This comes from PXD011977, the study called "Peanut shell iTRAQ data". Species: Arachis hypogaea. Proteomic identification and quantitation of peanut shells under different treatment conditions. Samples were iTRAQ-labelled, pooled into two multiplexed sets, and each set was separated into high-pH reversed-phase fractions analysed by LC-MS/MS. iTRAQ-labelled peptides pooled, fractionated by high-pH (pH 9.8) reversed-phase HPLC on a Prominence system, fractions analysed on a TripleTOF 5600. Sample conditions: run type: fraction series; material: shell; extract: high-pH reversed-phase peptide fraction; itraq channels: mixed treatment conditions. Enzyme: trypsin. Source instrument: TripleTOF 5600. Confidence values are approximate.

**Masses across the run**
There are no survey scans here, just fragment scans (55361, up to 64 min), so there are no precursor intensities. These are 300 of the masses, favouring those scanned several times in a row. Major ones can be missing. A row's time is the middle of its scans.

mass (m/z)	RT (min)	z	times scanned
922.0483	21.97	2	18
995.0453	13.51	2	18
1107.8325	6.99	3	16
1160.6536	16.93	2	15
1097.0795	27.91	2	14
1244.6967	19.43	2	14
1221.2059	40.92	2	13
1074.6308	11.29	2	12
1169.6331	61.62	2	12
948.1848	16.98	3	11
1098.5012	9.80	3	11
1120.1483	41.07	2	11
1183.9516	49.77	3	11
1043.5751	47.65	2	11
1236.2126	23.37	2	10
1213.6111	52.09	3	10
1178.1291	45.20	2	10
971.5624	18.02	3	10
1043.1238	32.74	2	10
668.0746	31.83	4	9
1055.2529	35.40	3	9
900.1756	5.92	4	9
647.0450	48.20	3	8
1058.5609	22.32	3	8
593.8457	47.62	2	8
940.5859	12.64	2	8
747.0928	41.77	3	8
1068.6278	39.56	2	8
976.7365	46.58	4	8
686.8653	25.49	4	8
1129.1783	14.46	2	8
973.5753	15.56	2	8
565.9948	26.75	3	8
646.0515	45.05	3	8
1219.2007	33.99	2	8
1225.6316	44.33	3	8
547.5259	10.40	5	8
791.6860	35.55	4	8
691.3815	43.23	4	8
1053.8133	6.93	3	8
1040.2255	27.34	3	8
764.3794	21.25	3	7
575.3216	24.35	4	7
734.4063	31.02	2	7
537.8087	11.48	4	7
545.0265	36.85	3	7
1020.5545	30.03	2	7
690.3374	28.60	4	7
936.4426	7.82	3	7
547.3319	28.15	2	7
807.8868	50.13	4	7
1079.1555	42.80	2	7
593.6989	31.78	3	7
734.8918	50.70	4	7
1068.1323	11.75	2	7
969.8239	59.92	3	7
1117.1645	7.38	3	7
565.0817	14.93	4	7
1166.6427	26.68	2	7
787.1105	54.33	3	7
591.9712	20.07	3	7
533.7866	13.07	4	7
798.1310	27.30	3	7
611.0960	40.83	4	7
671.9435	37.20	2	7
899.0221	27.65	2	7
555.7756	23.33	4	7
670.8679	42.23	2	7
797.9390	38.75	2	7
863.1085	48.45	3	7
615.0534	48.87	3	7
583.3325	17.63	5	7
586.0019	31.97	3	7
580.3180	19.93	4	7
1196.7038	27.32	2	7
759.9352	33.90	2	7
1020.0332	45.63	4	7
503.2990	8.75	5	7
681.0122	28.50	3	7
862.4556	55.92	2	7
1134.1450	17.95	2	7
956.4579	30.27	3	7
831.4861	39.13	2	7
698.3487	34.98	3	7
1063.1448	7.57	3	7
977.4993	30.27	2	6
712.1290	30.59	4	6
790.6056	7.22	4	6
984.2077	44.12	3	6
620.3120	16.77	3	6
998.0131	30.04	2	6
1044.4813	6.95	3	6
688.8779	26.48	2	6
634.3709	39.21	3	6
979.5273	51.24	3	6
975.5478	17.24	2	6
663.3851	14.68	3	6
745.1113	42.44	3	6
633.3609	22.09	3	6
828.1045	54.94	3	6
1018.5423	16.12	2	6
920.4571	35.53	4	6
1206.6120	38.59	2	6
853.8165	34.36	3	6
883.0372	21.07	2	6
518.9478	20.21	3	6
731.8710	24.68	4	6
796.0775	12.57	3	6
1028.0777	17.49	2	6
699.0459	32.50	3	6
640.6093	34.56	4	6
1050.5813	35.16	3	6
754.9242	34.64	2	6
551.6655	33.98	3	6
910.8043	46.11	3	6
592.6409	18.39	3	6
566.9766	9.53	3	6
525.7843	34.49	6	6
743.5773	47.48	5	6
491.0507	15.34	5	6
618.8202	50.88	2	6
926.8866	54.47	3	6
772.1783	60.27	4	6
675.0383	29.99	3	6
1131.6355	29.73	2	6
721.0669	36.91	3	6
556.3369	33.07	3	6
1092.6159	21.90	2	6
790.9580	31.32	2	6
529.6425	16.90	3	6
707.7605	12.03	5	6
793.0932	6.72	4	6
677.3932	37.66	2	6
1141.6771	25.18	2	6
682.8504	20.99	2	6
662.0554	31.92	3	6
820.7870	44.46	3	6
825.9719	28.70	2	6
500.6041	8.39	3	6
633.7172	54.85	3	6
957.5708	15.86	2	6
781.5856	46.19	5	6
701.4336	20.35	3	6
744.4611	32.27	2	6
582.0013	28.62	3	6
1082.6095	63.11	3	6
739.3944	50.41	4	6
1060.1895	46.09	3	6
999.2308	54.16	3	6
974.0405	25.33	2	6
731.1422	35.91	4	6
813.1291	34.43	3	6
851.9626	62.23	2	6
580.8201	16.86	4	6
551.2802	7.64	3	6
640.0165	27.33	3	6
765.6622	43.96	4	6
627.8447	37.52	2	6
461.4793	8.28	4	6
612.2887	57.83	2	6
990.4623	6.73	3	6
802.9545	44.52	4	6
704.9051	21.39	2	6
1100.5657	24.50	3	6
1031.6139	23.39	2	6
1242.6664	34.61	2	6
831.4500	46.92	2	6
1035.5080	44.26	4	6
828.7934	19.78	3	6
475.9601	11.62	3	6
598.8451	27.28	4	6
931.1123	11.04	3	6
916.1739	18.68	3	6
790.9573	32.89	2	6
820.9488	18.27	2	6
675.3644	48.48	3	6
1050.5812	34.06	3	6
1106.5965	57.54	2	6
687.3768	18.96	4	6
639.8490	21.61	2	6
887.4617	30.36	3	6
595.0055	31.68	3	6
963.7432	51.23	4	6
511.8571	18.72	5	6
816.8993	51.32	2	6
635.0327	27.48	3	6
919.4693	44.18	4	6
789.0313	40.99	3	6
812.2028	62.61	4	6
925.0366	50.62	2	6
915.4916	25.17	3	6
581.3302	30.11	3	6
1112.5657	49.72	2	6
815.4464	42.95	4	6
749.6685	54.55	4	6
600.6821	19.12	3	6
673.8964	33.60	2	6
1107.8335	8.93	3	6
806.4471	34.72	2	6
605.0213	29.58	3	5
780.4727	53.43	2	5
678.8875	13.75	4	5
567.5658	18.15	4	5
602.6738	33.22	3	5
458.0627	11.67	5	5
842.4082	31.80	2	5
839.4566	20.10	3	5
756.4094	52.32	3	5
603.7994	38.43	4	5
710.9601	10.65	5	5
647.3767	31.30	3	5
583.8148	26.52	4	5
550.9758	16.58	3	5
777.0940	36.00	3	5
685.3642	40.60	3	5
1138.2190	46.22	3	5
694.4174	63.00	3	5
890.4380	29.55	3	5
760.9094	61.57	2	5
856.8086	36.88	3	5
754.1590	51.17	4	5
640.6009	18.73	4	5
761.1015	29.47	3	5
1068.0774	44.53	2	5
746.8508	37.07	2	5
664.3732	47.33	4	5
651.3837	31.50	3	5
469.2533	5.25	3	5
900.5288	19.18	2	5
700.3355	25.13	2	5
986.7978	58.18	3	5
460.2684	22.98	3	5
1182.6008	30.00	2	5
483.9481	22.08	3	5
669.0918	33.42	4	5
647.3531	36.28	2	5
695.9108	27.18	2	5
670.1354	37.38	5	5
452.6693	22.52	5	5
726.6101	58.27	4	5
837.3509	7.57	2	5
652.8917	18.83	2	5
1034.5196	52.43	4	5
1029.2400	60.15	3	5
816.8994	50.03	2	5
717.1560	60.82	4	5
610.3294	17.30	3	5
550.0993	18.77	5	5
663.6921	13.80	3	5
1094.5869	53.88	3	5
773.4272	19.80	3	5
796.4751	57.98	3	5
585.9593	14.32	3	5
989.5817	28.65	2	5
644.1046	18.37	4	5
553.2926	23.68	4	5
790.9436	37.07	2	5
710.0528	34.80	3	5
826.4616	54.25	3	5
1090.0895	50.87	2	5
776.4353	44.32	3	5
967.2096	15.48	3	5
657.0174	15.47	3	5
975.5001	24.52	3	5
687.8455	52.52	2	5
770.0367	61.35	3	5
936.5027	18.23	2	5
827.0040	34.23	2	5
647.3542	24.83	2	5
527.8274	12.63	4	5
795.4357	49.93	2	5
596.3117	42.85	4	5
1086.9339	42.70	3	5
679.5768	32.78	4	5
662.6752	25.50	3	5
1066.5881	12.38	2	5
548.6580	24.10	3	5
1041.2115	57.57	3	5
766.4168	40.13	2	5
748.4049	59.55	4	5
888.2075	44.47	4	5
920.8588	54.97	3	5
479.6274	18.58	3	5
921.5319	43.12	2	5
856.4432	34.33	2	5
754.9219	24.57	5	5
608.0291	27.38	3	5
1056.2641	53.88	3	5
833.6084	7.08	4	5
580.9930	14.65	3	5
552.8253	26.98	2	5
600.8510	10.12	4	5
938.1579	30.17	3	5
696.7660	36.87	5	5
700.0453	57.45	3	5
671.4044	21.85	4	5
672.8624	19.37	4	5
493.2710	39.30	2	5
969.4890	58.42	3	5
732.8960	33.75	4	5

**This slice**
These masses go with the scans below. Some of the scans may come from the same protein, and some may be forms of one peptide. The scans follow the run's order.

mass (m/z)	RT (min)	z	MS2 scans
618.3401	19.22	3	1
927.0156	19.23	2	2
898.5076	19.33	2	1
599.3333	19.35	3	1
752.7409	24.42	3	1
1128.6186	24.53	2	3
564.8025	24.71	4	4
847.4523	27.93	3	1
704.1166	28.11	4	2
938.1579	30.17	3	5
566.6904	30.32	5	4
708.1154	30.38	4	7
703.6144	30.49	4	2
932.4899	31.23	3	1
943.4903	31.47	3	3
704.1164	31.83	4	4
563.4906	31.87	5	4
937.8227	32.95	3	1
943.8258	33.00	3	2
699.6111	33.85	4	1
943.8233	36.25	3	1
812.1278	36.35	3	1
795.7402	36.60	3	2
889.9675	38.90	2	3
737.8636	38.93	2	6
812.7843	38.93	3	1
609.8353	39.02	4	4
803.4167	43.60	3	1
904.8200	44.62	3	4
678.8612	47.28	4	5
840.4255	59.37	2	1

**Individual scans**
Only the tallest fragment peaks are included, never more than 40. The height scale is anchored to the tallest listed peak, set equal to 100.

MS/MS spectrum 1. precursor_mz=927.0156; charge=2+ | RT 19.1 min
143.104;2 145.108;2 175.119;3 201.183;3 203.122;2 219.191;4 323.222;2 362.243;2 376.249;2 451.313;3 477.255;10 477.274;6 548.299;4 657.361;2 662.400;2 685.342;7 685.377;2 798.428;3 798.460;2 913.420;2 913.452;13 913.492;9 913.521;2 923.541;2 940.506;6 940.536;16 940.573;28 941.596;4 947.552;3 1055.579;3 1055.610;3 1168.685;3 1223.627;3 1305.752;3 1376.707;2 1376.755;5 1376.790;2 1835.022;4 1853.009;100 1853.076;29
Interpreted peaks:
175.119  y1
940.573  y8
1055.579  y9
1168.685  y10
1305.752  y11
1376.755  y12
477.255  b2
548.299  b3
798.428  b5
913.452  b6
1223.627  b9
923.541  y8-NH3
1853.009  precursor
Peptide matches:
- (itraq8)-GDAHIDPNVLQLTR - confident, 99%

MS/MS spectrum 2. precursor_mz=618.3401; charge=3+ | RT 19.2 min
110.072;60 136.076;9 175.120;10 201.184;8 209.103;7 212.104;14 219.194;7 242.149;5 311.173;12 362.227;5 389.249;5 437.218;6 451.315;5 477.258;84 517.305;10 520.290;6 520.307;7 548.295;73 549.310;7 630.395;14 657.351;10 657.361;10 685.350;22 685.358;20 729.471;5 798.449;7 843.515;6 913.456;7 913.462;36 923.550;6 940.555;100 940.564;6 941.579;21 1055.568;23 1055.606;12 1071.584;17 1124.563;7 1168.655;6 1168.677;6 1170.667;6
The same neutral mass as scan 1, in a different charge state and at about the same time. The peaks in common include that scan's b2, b3, b6, y1, y8, y9 and y10.
Interpreted peaks:
175.120  y1
389.249  y3
517.305  y4
630.395  y5
729.471  y6
843.515  y7
940.555  y8
1055.568  y9
1168.677  y10
362.227  b1
477.258  b2
548.295  b3
685.358  b4
798.449  b5
913.462  b6
1124.563  b8
520.307  a3
657.361  a4
209.103  internal AH
212.104  internal PN
242.149  internal LQ
311.173  internal PNV
110.072  imm H
Peptide matches:
- (itraq8)-GDAHIDPNVLQLTR - confident, 99%

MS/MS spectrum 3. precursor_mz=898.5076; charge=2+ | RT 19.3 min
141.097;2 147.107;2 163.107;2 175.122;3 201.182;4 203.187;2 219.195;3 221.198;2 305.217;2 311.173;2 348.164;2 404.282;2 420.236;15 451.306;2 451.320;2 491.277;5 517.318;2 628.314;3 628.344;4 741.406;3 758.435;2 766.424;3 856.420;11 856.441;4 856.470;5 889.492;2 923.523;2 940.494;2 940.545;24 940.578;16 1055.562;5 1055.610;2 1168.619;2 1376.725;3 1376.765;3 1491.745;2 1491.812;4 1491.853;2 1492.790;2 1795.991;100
Compared with scan 2, this peptide measures about 57.00 Da lighter. The peaks in common include scan 2's y1, y4 and y8.
Interpreted peaks:
175.122  y1
517.318  y4
940.545  y8
1376.765  y12
420.236  b1
491.277  b2
628.344  b3
741.406  b4
856.441  b5
923.523  y8-NH3
889.492  precursor-H2O²⁺
1795.991  precursor
311.173  internal PNV
Peptide matches:
- (itraq8)-DAHIDPNVLQLTR - confident, 99%

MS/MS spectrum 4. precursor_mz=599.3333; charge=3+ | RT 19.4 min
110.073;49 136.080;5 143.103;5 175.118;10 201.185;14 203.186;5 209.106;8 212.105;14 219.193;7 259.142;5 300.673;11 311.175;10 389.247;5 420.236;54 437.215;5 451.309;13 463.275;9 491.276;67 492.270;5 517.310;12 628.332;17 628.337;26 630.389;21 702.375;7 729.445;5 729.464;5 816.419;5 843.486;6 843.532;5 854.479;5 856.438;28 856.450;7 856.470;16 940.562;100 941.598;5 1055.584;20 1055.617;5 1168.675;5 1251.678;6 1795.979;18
The same neutral mass as scan 3, at another charge and at about the same time. Recurring here: that scan's b1, b2, b3, b5, y1, y4 and y8.
Interpreted peaks:
175.118  y1
389.247  y3
517.310  y4
630.389  y5
729.464  y6
940.562  y8
1055.584  y9
1168.675  y10
420.236  b1
491.276  b2
628.337  b3
856.450  b5
259.142  y2-NH3
463.275  a2
209.106  internal AH
212.105  internal PN
437.215  internal AHID
110.073  imm H
Peptide matches:
- (itraq8)-DAHIDPNVLQLTR - confident, 99%

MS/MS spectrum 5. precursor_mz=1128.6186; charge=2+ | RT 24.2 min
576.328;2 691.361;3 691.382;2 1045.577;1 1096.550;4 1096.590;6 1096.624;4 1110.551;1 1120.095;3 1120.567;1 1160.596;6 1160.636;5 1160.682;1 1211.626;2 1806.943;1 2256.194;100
Interpreted peaks:
1096.590  y10
1211.626  y11
576.328  b2
691.361  b3
1045.577  b6
1160.636  b7
1120.095  precursor-NH3²⁺
2256.194  precursor
Peptide matches:
- (itraq8)-RDDQILN(deam)VLVTYTASSR - tentative, 55%
- anything else - tentative, 45%

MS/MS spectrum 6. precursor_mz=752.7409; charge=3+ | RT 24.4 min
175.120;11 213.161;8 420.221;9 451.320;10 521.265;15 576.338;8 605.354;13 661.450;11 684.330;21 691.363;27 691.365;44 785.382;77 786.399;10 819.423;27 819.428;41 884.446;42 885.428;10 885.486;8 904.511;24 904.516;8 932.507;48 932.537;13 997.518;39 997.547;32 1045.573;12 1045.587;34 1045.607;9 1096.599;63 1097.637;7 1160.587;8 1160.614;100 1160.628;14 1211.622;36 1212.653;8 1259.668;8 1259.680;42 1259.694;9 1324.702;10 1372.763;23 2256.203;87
Interpreted peaks:
175.120  y1
420.221  y4
521.265  y5
684.330  y6
785.382  y7
884.446  y8
997.518  y9
1096.599  y10
1211.622  y11
1324.702  y12
576.338  b2
691.365  b3
819.428  b4
932.507  b5
1045.587  b6
1160.628  b7
1259.694  b8
1372.763  b9
904.511  a5
2256.203  precursor
213.161  internal VL
Peptide matches:
- (itraq8)-RDDQILN(deam)VLVTYTASSR - confident, 99%

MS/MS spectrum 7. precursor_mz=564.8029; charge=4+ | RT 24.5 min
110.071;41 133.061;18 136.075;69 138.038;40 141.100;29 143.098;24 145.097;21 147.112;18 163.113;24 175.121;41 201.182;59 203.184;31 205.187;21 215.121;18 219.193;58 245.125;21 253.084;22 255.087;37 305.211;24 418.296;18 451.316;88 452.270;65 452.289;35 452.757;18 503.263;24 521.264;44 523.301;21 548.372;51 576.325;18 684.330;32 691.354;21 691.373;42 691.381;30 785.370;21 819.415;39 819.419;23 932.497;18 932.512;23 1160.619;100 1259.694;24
Same neutral mass as scan 6, in a different charge state and at about the same time. The peaks in common include that scan's b4, b5, b7, b8, y1, y5, y6 and y7.
Interpreted peaks:
175.121  y1
521.264  y5
684.330  y6
785.370  y7
691.373  b3
819.419  b4
932.512  b5
523.301  b6²⁺
1160.619  b7
1259.694  b8
245.125  y2-NH3
503.263  y5-H2O
136.075  imm Y
305.211  whole tag
Peptide matches:
- (itraq8)-RDDQILN(deam)VLVTYTASSR - confident, 98%

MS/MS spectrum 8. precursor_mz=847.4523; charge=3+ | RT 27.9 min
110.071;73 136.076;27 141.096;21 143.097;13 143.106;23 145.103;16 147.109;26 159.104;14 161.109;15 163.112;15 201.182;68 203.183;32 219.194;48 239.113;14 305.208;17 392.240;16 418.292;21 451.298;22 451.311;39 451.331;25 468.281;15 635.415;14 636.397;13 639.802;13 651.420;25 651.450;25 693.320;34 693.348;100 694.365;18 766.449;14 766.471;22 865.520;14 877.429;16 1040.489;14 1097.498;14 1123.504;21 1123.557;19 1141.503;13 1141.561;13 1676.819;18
Interpreted peaks:
451.311  y1
651.420  y3
392.240  b1
693.348  b3
877.429  b5
1040.489  b6
1141.561  b7
639.802  b8²⁺
1676.819  b12
110.071  imm H
136.076  imm Y
305.208  whole tag
Peptide matches:
- (itraq8)-SWDPSYTHIGIDVNSIK(itraq8) - confident, 99%

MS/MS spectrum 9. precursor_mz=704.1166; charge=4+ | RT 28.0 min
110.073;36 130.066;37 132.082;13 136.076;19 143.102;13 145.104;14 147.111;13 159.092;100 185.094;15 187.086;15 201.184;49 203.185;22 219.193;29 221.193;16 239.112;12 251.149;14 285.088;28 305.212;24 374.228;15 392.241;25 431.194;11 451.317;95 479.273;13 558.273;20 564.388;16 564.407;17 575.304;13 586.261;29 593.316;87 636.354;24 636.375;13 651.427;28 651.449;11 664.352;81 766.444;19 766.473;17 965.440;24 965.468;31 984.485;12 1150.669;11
Interpreted peaks:
451.317  y1
564.407  y2
651.427  y3
766.473  y4
1150.669  y8
392.241  b1
479.273  b2
593.316  b3
664.352  b4
965.468  b6
575.304  b3-H2O
636.354  a4
239.112  internal TH
251.149  internal HI
586.261  internal PSYTH
110.073  imm H
136.076  imm Y
159.092  imm W
305.212  whole tag
Peptide matches:
- (itraq8)-SSNAWDPSYTHIGIDVN(deam)SIK(itraq8) - fairly confident, 95%

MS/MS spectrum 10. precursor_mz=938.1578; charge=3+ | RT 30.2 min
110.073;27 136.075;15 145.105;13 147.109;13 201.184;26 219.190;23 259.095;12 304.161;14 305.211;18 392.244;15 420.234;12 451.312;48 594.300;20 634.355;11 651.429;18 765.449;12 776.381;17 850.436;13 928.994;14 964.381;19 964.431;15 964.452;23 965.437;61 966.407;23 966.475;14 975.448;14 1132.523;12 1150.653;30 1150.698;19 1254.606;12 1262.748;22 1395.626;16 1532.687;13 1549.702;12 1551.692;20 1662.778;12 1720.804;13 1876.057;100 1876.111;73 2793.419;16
Compared with scan 9, this peptide measures about 0.99 Da lighter. Shared peaks include that scan's b1, y1 and y3.
Interpreted peaks:
451.312  y1
651.429  y3
1262.748  y9
392.244  b1
850.436  b5
965.437  b6
1720.804  b13
1132.523  b8-NH3
1395.626  b10-H2O
1532.687  b11-H2O
110.073  imm H
136.075  imm Y
305.211  whole tag
Peptide matches:
- (itraq8)-SSNAWDPSYTHIGIDVNSIK(itraq8) - fairly confident, 90%

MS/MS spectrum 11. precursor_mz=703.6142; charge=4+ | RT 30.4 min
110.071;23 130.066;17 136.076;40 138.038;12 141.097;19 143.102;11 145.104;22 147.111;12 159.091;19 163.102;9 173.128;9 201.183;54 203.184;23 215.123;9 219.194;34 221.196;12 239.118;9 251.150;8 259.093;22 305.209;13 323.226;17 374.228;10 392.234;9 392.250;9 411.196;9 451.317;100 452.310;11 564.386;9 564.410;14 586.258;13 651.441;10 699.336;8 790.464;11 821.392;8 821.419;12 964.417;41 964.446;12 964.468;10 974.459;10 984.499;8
Interpreted peaks:
451.317  y1
564.410  y2
651.441  y3
392.250  b1
964.417  b6
974.459  b15²⁺
110.071  imm H
136.076  imm Y
159.091  imm W
Peptide matches:
- (itraq8)-SSN(-nh3)SWDPSYTHIGIDVNSIK(itraq8) - doubtful, 35%
- anything else - leaning, 65%

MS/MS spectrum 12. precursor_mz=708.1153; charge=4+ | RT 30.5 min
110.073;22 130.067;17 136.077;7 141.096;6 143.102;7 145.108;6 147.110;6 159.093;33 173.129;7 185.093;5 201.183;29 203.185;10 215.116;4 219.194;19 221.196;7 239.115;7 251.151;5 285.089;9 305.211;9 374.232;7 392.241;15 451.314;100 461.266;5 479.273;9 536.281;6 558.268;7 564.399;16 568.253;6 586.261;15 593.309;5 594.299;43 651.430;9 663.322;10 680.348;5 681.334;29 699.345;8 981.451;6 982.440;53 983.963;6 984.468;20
Relative to scan 8, the neutral mass is about 289.10 Da heavier. Shared peaks include scan 8's b1, y1 and y3. Moved by the same mass: scan 8's b3 to 982.440 (b6 here).
Interpreted peaks:
451.314  y1
564.399  y2
651.430  y3
392.241  b1
479.273  b2
594.299  b3
681.334  b4
982.440  b6
374.232  y4-H2O²⁺
461.266  b2-H2O
663.322  b4-H2O
185.093  internal PS
586.261  internal PSYTH
699.345  internal PSYTHI
110.073  imm H
136.077  imm Y
159.093  imm W
305.211  whole tag
Peptide matches:
- (itraq8)-SSN(deam)SWDPSYTHIGIDVNSIK(itraq8) - leaning, 80%
- anything else - doubtful, 20%

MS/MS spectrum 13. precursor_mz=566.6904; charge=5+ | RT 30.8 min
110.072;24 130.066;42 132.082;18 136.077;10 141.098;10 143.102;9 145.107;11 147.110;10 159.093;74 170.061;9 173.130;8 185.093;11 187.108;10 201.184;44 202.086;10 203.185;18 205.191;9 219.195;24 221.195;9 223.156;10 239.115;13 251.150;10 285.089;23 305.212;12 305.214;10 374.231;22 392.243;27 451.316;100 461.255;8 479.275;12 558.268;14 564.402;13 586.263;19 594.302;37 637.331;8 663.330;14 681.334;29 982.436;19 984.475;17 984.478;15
Against scan 8, the neutral mass is about 289.08 Da heavier. The peaks in common include that scan's b1 and y1. Moved by the same mass: that scan's b3 to 982.436 (b6 here).
Interpreted peaks:
451.316  y1
564.402  y2
392.243  b1
479.275  b2
594.302  b3
681.334  b4
982.436  b6
663.330  b4-H2O
185.093  internal PS
223.156  internal HI-CO
239.115  internal TH
251.150  internal HI
586.263  internal PSYTH
110.072  imm H
136.077  imm Y
159.093  imm W
305.212  whole tag
Peptide matches:
- (itraq8)-SSN(deam)SWDPSYTHIGIDVNSIK(itraq8) - fairly confident, 90%

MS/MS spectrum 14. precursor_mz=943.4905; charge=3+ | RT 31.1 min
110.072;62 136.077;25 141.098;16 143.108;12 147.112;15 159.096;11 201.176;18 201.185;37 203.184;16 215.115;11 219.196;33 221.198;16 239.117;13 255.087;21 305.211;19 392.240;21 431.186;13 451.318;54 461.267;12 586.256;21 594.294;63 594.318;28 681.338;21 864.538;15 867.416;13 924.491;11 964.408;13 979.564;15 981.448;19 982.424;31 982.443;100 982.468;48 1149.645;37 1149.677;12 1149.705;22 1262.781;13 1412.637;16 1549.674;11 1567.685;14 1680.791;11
Relative to scan 13, this peptide measures about 0.97 Da lighter. Shared peaks include scan 13's b1 and y1. Moved by the same mass: scan 13's b6 to 981.448.
Interpreted peaks:
451.318  y1
864.538  y5
979.564  y6
1149.677  y8
924.491  y14²⁺
392.240  b1
981.448  b6
461.267  b2-H2O
1549.674  b11-NH3
586.256  internal PSYTH
110.072  imm H
136.077  imm Y
305.211  whole tag
Peptide matches:
- (itraq8)-SSNSWDPSYTHIGIDVNSIK(itraq8) - fairly confident, 90%

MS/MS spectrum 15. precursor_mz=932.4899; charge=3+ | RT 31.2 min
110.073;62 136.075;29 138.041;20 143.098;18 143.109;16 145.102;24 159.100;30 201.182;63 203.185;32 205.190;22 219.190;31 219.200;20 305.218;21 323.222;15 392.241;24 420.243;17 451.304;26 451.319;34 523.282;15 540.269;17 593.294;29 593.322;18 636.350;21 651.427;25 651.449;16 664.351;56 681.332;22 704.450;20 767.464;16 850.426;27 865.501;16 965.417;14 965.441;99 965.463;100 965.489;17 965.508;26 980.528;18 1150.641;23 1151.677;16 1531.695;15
Interpreted peaks:
451.319  y1
651.427  y3
392.241  b1
593.322  b3
664.351  b4
850.426  b5
965.463  b6
110.073  imm H
136.075  imm Y
Peptide matches:
- (itraq8)-SSNAWDPSYTHIGIDVN(-nh3)SIK(itraq8) - doubtful, 35%
- anything else - leaning, 65%

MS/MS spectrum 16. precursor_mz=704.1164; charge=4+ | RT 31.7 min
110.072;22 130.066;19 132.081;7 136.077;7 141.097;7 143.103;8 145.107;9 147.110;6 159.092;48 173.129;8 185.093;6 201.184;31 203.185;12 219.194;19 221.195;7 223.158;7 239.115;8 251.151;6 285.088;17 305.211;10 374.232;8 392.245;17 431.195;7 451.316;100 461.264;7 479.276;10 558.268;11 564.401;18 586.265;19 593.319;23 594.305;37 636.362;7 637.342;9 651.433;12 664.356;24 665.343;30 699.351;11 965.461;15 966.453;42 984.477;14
Interpreted peaks:
451.316  y1
564.401  y2
651.433  y3
392.245  b1
479.276  b2
593.319  b3
664.356  b4
965.461  b6
461.264  b2-H2O
966.453  b15-NH3²⁺
636.362  a4
185.093  internal PS
239.115  internal TH
251.151  internal HI
586.265  internal PSYTH
110.072  imm H
136.077  imm Y
159.092  imm W
305.211  whole tag
Peptide matches:
- (itraq8)-SSNAWDPSYTHIGIDVNSIK(itraq8) via the M+1 peak - doubtful, 35%
- (itraq8)-SSNAWDPSYTHIGIDVN(deam)SIK(itraq8) - doubtful, 30%
- (itraq8)-SSN(deam)AWDPSYTHIGIDVNSIK(itraq8) - doubtful, 15%
- anything else - doubtful, 20%

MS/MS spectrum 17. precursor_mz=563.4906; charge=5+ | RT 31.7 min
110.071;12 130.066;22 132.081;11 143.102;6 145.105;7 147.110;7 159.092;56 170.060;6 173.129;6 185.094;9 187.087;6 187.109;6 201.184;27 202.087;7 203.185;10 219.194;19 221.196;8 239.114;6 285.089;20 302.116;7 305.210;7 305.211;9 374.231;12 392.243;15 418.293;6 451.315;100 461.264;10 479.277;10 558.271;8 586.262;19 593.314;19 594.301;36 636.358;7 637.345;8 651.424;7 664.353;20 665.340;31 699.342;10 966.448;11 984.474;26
Same neutral mass as scan 9, at another charge, but 4 min later. A modification may sit on another residue here, which would move the fragments between the two sites. Shared peaks include scan 9's b1, b2, y1 and y3.
Interpreted peaks:
451.315  y1
651.424  y3
392.243  b1
479.277  b2
594.301  b3
665.340  b4
966.448  b6
374.231  y4-H2O²⁺
461.264  b2-H2O
637.345  a4
239.114  internal TH
586.262  internal PSYTH
699.342  internal PSYTHI
110.071  imm H
159.092  imm W
305.211  whole tag
Peptide matches:
- (itraq8)-SSN(deam)AWDPSYTHIGIDVNSIK(itraq8) - leaning, 65%
- (itraq8)-SSNAWDPSYTHIGIDVN(deam)SIK(itraq8) - doubtful, 5%
- (itraq8)-SSNAWDPSYTHIGIDVNSIK(itraq8) via the M+1 peak - doubtful, 5%
- anything else - doubtful, 25%

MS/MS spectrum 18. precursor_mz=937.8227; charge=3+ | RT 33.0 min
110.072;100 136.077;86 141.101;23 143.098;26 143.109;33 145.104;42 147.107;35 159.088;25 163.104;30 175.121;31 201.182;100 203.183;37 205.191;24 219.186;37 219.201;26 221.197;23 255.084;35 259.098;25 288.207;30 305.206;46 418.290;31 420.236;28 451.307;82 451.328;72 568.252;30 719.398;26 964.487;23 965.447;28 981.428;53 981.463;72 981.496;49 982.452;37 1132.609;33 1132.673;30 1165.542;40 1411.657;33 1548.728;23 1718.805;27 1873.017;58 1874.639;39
Interpreted peaks:
1132.673  y8
981.463  b6
1165.542  b8
1411.657  b10-H2O
1548.728  b11-H2O
1718.805  b13-H2O
110.072  imm H
136.077  imm Y
Peptide matches:
- (itraq8)-SSNSWDPSYTHIGIDVN(-nh3)SIK(itraq8) - doubtful, 35%
- (itraq8)-DHPDAISYRNRILYLYNDLR - doubtful, 10%
- anything else - tentative, 55%
The fragments do not clearly separate these candidates.

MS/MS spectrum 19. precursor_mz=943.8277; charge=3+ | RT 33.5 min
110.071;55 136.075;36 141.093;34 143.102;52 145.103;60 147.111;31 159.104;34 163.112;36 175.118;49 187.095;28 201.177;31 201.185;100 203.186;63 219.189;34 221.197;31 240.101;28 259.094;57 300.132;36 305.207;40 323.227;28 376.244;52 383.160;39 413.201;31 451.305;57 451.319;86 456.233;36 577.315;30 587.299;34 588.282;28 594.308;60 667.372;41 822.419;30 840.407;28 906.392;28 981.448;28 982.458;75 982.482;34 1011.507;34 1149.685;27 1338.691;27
Interpreted peaks:
451.319  y1
1149.685  y8
594.308  b3
982.458  b6
110.071  imm H
136.075  imm Y
Peptide matches:
- (itraq8)-SSN(deam)SWDPSYTHIGIDVNSIK(itraq8) - doubtful, 30%
- (itraq8)-SSNSWDPSYTHIGIDVNSIK(itraq8) via the M+1 peak - doubtful, 15%
- anything else - tentative, 55%
A deamidated peptide is hard to tell from a heavier isotope of the unmodified one.

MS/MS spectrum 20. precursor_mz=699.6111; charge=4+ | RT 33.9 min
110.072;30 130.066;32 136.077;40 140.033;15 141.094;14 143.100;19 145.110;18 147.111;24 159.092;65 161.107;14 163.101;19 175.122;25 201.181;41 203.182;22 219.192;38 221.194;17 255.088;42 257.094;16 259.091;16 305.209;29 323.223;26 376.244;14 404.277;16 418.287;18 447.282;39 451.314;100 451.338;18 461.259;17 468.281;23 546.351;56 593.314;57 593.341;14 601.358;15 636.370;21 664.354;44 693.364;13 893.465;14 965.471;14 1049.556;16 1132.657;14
Interpreted peaks:
451.314  y1
1132.657  y8
593.314  b3
664.354  b4
965.471  b6
461.259  b2-H2O
110.072  imm H
136.077  imm Y
159.092  imm W
Peptide matches:
- (itraq8)-SSNAWDPSYTHIGIDVN(-nh3)SIK(itraq8) - doubtful, 35%
- anything else - leaning, 65%

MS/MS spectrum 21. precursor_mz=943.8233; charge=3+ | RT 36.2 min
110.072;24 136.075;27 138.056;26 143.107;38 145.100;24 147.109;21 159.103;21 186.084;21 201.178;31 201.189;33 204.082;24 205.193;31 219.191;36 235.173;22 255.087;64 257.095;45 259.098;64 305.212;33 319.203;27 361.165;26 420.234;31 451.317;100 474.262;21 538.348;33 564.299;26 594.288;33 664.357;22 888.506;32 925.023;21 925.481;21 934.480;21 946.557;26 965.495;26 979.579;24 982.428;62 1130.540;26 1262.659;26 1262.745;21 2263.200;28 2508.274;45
Interpreted peaks:
451.317  y1
979.579  y6
1262.745  y9
982.428  b6
110.072  imm H
136.075  imm Y
305.212  whole tag
Peptide matches:
- (itraq8)-SSN(deam)SWDPSYTHIGIDVNSIK(itraq8) - tentative, 45%
- anything else - tentative, 55%

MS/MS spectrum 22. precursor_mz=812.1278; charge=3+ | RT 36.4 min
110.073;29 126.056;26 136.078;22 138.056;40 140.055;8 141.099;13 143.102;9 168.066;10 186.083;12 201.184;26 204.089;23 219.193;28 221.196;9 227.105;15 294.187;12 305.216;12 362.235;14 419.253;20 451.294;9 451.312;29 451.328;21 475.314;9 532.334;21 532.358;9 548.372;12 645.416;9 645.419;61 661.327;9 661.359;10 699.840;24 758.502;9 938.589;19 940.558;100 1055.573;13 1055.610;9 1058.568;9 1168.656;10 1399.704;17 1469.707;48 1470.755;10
Relative to scan 2, this peptide measures about 581.36 Da heavier. Recurring here: that scan's y8, y9 and y10.
Interpreted peaks:
940.558  y8
1055.573  y9
1168.656  y10
419.253  b1
532.334  b2
645.419  b3
758.502  b4
110.073  imm H
Peptide matches:
- (itraq8)-NLILQGDAHIDPNVLQLTR - fairly confident, 90%

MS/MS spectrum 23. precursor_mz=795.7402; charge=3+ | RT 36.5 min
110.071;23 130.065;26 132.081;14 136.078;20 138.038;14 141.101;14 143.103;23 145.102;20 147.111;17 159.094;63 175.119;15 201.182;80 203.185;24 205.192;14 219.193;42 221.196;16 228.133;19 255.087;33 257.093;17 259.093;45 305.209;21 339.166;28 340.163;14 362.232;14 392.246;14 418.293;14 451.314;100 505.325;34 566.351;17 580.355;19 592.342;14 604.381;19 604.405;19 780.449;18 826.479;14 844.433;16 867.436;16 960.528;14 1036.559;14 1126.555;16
Interpreted peaks:
451.314  y1
580.355  y2
392.246  b1
505.325  b2
305.209  whole tag
Peptide matches:
- (itraq8)-SLSFSFNNFEQEAEK(itraq8) - tentative, 60%
- anything else - tentative, 40%

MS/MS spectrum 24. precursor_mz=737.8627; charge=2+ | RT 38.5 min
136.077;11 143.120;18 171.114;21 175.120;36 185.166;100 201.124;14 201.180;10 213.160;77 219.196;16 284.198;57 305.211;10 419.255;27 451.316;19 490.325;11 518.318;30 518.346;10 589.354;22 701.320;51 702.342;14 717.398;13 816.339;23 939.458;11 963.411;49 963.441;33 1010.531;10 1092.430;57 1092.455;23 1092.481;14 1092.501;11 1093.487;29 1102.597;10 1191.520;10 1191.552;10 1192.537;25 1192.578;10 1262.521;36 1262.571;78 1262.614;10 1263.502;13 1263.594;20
Interpreted peaks:
175.120  y1
701.320  y5
816.339  y6
963.411  y7
1092.455  y8
1191.520  y9
1262.571  y10
213.160  b2
284.198  b3
185.166  a2
136.077  imm Y
Peptide matches:
- VIAVEFDTFYDR - confident, 99%

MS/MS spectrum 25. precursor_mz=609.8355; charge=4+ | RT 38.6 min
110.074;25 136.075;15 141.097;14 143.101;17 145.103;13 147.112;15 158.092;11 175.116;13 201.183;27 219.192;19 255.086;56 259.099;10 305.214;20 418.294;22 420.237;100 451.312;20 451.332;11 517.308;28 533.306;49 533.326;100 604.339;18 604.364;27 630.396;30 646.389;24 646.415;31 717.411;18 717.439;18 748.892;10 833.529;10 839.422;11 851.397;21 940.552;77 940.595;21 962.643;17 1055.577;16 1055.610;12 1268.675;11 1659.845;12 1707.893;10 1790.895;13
Against scan 1, the neutral mass is about 583.30 Da heavier. The peaks in common include scan 1's y1, y8 and y9.
Interpreted peaks:
175.116  y1
517.308  y4
630.396  y5
940.552  y8
1055.577  y9
839.422  y15²⁺
420.237  b1
533.326  b2
646.415  b3
1268.675  b9
748.892  b11²⁺
1707.893  b13
158.092  y1-NH3
1659.845  y15-H2O
110.074  imm H
305.214  whole tag
Peptide matches:
- (itraq8)-N(deam)LILQ(deam)GDAHIDPNVLQLTR - confident, 98%

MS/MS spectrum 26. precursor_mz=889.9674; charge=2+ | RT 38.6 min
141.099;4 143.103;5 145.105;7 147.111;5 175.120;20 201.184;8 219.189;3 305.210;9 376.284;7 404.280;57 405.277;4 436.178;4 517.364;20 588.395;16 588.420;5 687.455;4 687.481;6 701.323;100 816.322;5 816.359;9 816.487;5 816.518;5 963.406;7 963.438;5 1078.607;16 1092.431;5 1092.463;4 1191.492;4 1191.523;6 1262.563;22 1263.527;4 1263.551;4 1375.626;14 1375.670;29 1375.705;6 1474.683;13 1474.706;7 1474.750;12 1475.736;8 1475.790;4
Compared with scan 24, the neutral mass is about 304.21 Da heavier. The peaks in common include scan 24's y1, y5, y7, y8, y9 and y10. Shifted by that mass: that scan's b2 to 517.364, b3 to 588.395.
Interpreted peaks:
175.120  y1
701.323  y5
816.359  y6
963.406  y7
1092.463  y8
1191.523  y9
1262.563  y10
1375.670  y11
404.280  b1
517.364  b2
588.395  b3
687.481  b4
816.518  b5
1078.607  b7
436.178  y3-NH3
376.284  a1
305.210  whole tag
Peptide matches:
- (itraq8)-VIAVEFDTFYDR - confident, 99%

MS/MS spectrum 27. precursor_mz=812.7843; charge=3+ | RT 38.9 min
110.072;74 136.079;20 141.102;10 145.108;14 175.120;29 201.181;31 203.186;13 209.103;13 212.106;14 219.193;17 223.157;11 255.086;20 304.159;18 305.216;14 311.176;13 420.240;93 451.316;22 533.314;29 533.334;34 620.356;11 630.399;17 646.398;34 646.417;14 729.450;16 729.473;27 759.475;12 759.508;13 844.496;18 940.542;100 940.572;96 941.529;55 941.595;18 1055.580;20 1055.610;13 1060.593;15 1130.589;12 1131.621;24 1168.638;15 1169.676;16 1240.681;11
The same neutral mass as scan 25, at another charge and at about the same time. Recurring here: that scan's b1, b2, y1, y5, y8 and y9.
Interpreted peaks:
175.120  y1
630.399  y5
729.473  y6
940.572  y8
1055.580  y9
420.240  b1
533.314  b2
646.398  b3
759.508  b4
1060.593  b7
1131.621  b8
209.103  internal AH
212.106  internal PN
311.176  internal PNV
110.072  imm H
305.216  whole tag
Peptide matches:
- (itraq8)-N(deam)LILQ(deam)GDAHIDPNVLQLTR - leaning, 70%
- anything else - doubtful, 30%

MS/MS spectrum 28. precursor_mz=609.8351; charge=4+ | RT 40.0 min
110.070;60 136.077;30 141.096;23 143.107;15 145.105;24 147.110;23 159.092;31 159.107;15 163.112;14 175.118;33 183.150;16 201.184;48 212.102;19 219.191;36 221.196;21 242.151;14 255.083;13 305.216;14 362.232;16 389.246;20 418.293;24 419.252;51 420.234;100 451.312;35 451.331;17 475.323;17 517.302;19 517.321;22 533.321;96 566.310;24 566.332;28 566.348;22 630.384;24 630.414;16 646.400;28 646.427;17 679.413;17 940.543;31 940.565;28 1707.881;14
The same precursor as scan 25. Recurring here: that scan's b1, b2, b3, b13, y1, y4, y5 and y8.
Interpreted peaks:
175.118  y1
389.246  y3
517.302  y4
630.384  y5
940.565  y8
420.234  b1
533.321  b2
646.400  b3
1707.881  b13
110.070  imm H
Peptide matches:
- (itraq8)-N(deam)LILQ(deam)GDAHIDPNVLQLTR - tentative, 50%
- (itraq8)-N(deam)LILQGDAHIDPNVLQLTR via the M+1 peak - tentative, 45%
A deamidated peptide is hard to tell from a heavier isotope of the unmodified one.

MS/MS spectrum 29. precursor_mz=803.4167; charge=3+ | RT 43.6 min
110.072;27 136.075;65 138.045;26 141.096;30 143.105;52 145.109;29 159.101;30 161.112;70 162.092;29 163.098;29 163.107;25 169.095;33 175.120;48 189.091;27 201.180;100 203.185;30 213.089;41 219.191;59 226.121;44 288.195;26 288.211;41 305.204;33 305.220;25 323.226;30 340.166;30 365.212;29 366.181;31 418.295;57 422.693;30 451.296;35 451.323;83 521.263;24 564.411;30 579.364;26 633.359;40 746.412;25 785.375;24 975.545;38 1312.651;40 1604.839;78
Relative to scan 6, the neutral mass is about 152.03 Da heavier. Shared peaks include that scan's y1, y5 and y7. Shifted by that mass: that scan's b7 to 1312.651 (b10 here).
Interpreted peaks:
175.120  y1
521.263  y5
785.375  y7
422.693  b6²⁺
1312.651  b10
136.075  imm Y
Peptide matches:
- WDRRDDQILNVLVTYTASSR - leaning, 75%
- anything else - doubtful, 25%

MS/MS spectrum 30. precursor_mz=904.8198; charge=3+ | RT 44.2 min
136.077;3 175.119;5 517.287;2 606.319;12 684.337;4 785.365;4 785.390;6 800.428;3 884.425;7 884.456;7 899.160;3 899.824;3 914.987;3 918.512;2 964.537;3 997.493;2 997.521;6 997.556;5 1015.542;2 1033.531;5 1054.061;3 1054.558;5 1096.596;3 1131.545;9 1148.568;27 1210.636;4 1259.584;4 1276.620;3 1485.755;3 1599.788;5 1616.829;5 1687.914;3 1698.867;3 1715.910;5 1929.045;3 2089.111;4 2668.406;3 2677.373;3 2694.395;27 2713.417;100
Against scan 6, the neutral mass is about 456.24 Da heavier. Recurring here: that scan's y1, y6, y7, y8, y9 and y10. Shifted by that mass: that scan's b8 to 1715.910 (b11 here).
Interpreted peaks:
175.119  y1
684.337  y6
785.390  y7
884.456  y8
997.521  y9
1096.596  y10
1210.636  y11
1054.061  y18²⁺
606.319  b2
918.512  b4
1033.531  b5
517.287  b5²⁺
1148.568  b6
1276.620  b7
1616.829  b10
1715.910  b11
914.987  b12²⁺
964.537  b13²⁺
2089.111  y18-H2O
1015.542  b5-H2O
1131.545  b6-NH3
1259.584  b7-NH3
1485.755  b9-NH3
1599.788  b10-NH3
800.428  b10-NH3²⁺
1698.867  b11-NH3
1687.914  a11
136.077  imm Y
1054.558  y18²⁺ M+1
Peptide matches:
- (itraq8)-WDRRDDQILNVLVTYTASSR - confident, 99%

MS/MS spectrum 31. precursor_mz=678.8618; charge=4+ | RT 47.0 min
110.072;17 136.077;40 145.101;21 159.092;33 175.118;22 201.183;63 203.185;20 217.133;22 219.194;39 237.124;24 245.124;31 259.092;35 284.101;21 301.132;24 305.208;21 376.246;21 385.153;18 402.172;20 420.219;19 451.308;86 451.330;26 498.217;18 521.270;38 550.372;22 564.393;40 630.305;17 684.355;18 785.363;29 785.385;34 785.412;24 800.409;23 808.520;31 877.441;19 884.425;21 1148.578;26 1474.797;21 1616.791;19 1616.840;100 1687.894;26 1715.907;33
The same neutral mass as scan 30, at another charge, but 3 min later. Shared peaks include scan 30's b6, b10, b11 and y1.
Interpreted peaks:
175.118  y1
420.219  y4
521.270  y5
1148.578  b6
1616.840  b10
1715.907  b11
245.124  y2-NH3
630.305  b7-NH3²⁺
800.409  b10-NH3²⁺
136.077  imm Y
159.092  imm W
Peptide matches:
- (itraq8)-WDRRDDQILNVLVTYTASSR - fairly confident, 90%

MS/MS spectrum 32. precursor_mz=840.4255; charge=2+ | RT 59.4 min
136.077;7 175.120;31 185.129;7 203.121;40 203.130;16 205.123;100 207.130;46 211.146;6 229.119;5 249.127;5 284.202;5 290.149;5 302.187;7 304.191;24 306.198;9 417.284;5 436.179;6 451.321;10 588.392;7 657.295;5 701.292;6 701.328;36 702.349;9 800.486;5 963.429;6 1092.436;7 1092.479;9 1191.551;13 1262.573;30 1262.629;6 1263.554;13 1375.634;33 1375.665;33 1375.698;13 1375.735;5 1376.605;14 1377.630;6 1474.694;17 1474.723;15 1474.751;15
Relative to scan 26, the neutral mass is about 99.08 Da lighter. The peaks in common include that scan's y1, y5, y8 and y10. Moved by the same mass: that scan's b4 to 588.392 (b3 here).
Interpreted peaks:
175.120  y1
290.149  y2
701.328  y5
963.429  y7
1092.479  y8
1191.551  y9
1262.573  y10
588.392  b3
436.179  y3-NH3
136.077  imm Y
Peptide matches:
- (itraq8)-IAVEFDTFYDR - confident, 99%

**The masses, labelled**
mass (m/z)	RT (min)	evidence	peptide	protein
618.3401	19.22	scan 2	(itraq8)-GDAHIDPNVLQLTR	Lectin (A0A444XSL0)
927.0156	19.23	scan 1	(itraq8)-GDAHIDPNVLQLTR	Lectin (A0A444XSL0)
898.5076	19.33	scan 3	(itraq8)-DAHIDPNVLQLTR	Lectin (A0A444XSL0)
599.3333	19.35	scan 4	(itraq8)-DAHIDPNVLQLTR	Lectin (A0A444XSL0)
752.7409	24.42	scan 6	(itraq8)-RDDQILN(deam)VLVTYTASSR	Lectin (A0A444XSL0)
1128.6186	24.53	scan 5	(itraq8)-RDDQILN(deam)VLVTYTASSR (uncertain)	Lectin (A0A444XSL0), if the peptide is right
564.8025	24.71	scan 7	(itraq8)-RDDQILN(deam)VLVTYTASSR	Lectin (A0A444XSL0)
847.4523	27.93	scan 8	(itraq8)-SWDPSYTHIGIDVNSIK(itraq8)	a variant or close relative of Lectin (A0A444XSL0)
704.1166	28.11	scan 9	(itraq8)-SSNAWDPSYTHIGIDVN(deam)SIK(itraq8)	Lectin (A0A444XSL0)
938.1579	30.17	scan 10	(itraq8)-SSNAWDPSYTHIGIDVNSIK(itraq8)	Lectin (A0A444XSL0)
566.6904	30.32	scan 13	(itraq8)-SSN(deam)SWDPSYTHIGIDVNSIK(itraq8)	a variant or close relative of Lectin (A0A444XSL0)
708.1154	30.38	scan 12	(itraq8)-SSN(deam)SWDPSYTHIGIDVNSIK(itraq8) (uncertain)	a variant or close relative of Lectin (A0A444XSL0), if the peptide is right
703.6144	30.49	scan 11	(itraq8)-SSN(-nh3)SWDPSYTHIGIDVNSIK(itraq8) (only a guess)	a variant or close relative of Lectin (A0A444XSL0), if the peptide is right
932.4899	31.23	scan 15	(itraq8)-SSNAWDPSYTHIGIDVN(-nh3)SIK(itraq8) (only a guess)	Lectin (A0A444XSL0), if the peptide is right
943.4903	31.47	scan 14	(itraq8)-SSNSWDPSYTHIGIDVNSIK(itraq8)	a variant or close relative of Lectin (A0A444XSL0)
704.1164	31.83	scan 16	(itraq8)-SSNAWDPSYTHIGIDVNSIK(itraq8) via the M+1 peak (only a guess)	Lectin (A0A444XSL0), if the peptide is right
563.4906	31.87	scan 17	(itraq8)-SSN(deam)AWDPSYTHIGIDVNSIK(itraq8) (uncertain)	Lectin (A0A444XSL0), if the peptide is right
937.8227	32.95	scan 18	(itraq8)-SSNSWDPSYTHIGIDVN(-nh3)SIK(itraq8) (only a guess)	a variant or close relative of Lectin (A0A444XSL0), if the peptide is right
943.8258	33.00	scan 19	(itraq8)-SSN(deam)SWDPSYTHIGIDVNSIK(itraq8) (only a guess)	a variant or close relative of Lectin (A0A444XSL0), if the peptide is right
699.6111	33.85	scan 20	(itraq8)-SSNAWDPSYTHIGIDVN(-nh3)SIK(itraq8) (only a guess)	Lectin (A0A444XSL0), if the peptide is right
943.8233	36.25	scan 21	(itraq8)-SSN(deam)SWDPSYTHIGIDVNSIK(itraq8) (only a guess)	a variant or close relative of Lectin (A0A444XSL0), if the peptide is right
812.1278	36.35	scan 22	(itraq8)-NLILQGDAHIDPNVLQLTR	Lectin (A0A444XSL0)
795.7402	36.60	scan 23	(itraq8)-SLSFSFNNFEQEAEK(itraq8) (uncertain)	a variant or close relative of Lectin (A0A444XSL0), if the peptide is right
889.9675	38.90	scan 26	(itraq8)-VIAVEFDTFYDR	Lectin (A0A444XSL0)
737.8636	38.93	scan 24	VIAVEFDTFYDR	Lectin (A0A444XSL0)
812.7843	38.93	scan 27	(itraq8)-N(deam)LILQ(deam)GDAHIDPNVLQLTR (uncertain)	Lectin (A0A444XSL0), if the peptide is right
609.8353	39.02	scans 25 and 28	(itraq8)-N(deam)LILQ(deam)GDAHIDPNVLQLTR	Lectin (A0A444XSL0)
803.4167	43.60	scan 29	WDRRDDQILNVLVTYTASSR (uncertain)	Lectin (A0A444XSL0), if the peptide is right
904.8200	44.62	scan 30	(itraq8)-WDRRDDQILNVLVTYTASSR	Lectin (A0A444XSL0)
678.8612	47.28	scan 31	(itraq8)-WDRRDDQILNVLVTYTASSR	Lectin (A0A444XSL0)
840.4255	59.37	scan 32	(itraq8)-IAVEFDTFYDR	Lectin (A0A444XSL0)

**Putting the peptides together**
- Scans 1, 2, 3, 4, 6, 7, 8, 9, 10, 13, 14, 22, 24, 25, 26, 28, 30, 31 and 32: 10 peptides of Lectin (Ahy_B09g098987, A0A444XSL0) or of its close relatives. Scans 5, 11, 12, 15, 16, 17, 18, 19, 20, 21, 23, 27 and 29 may belong here too.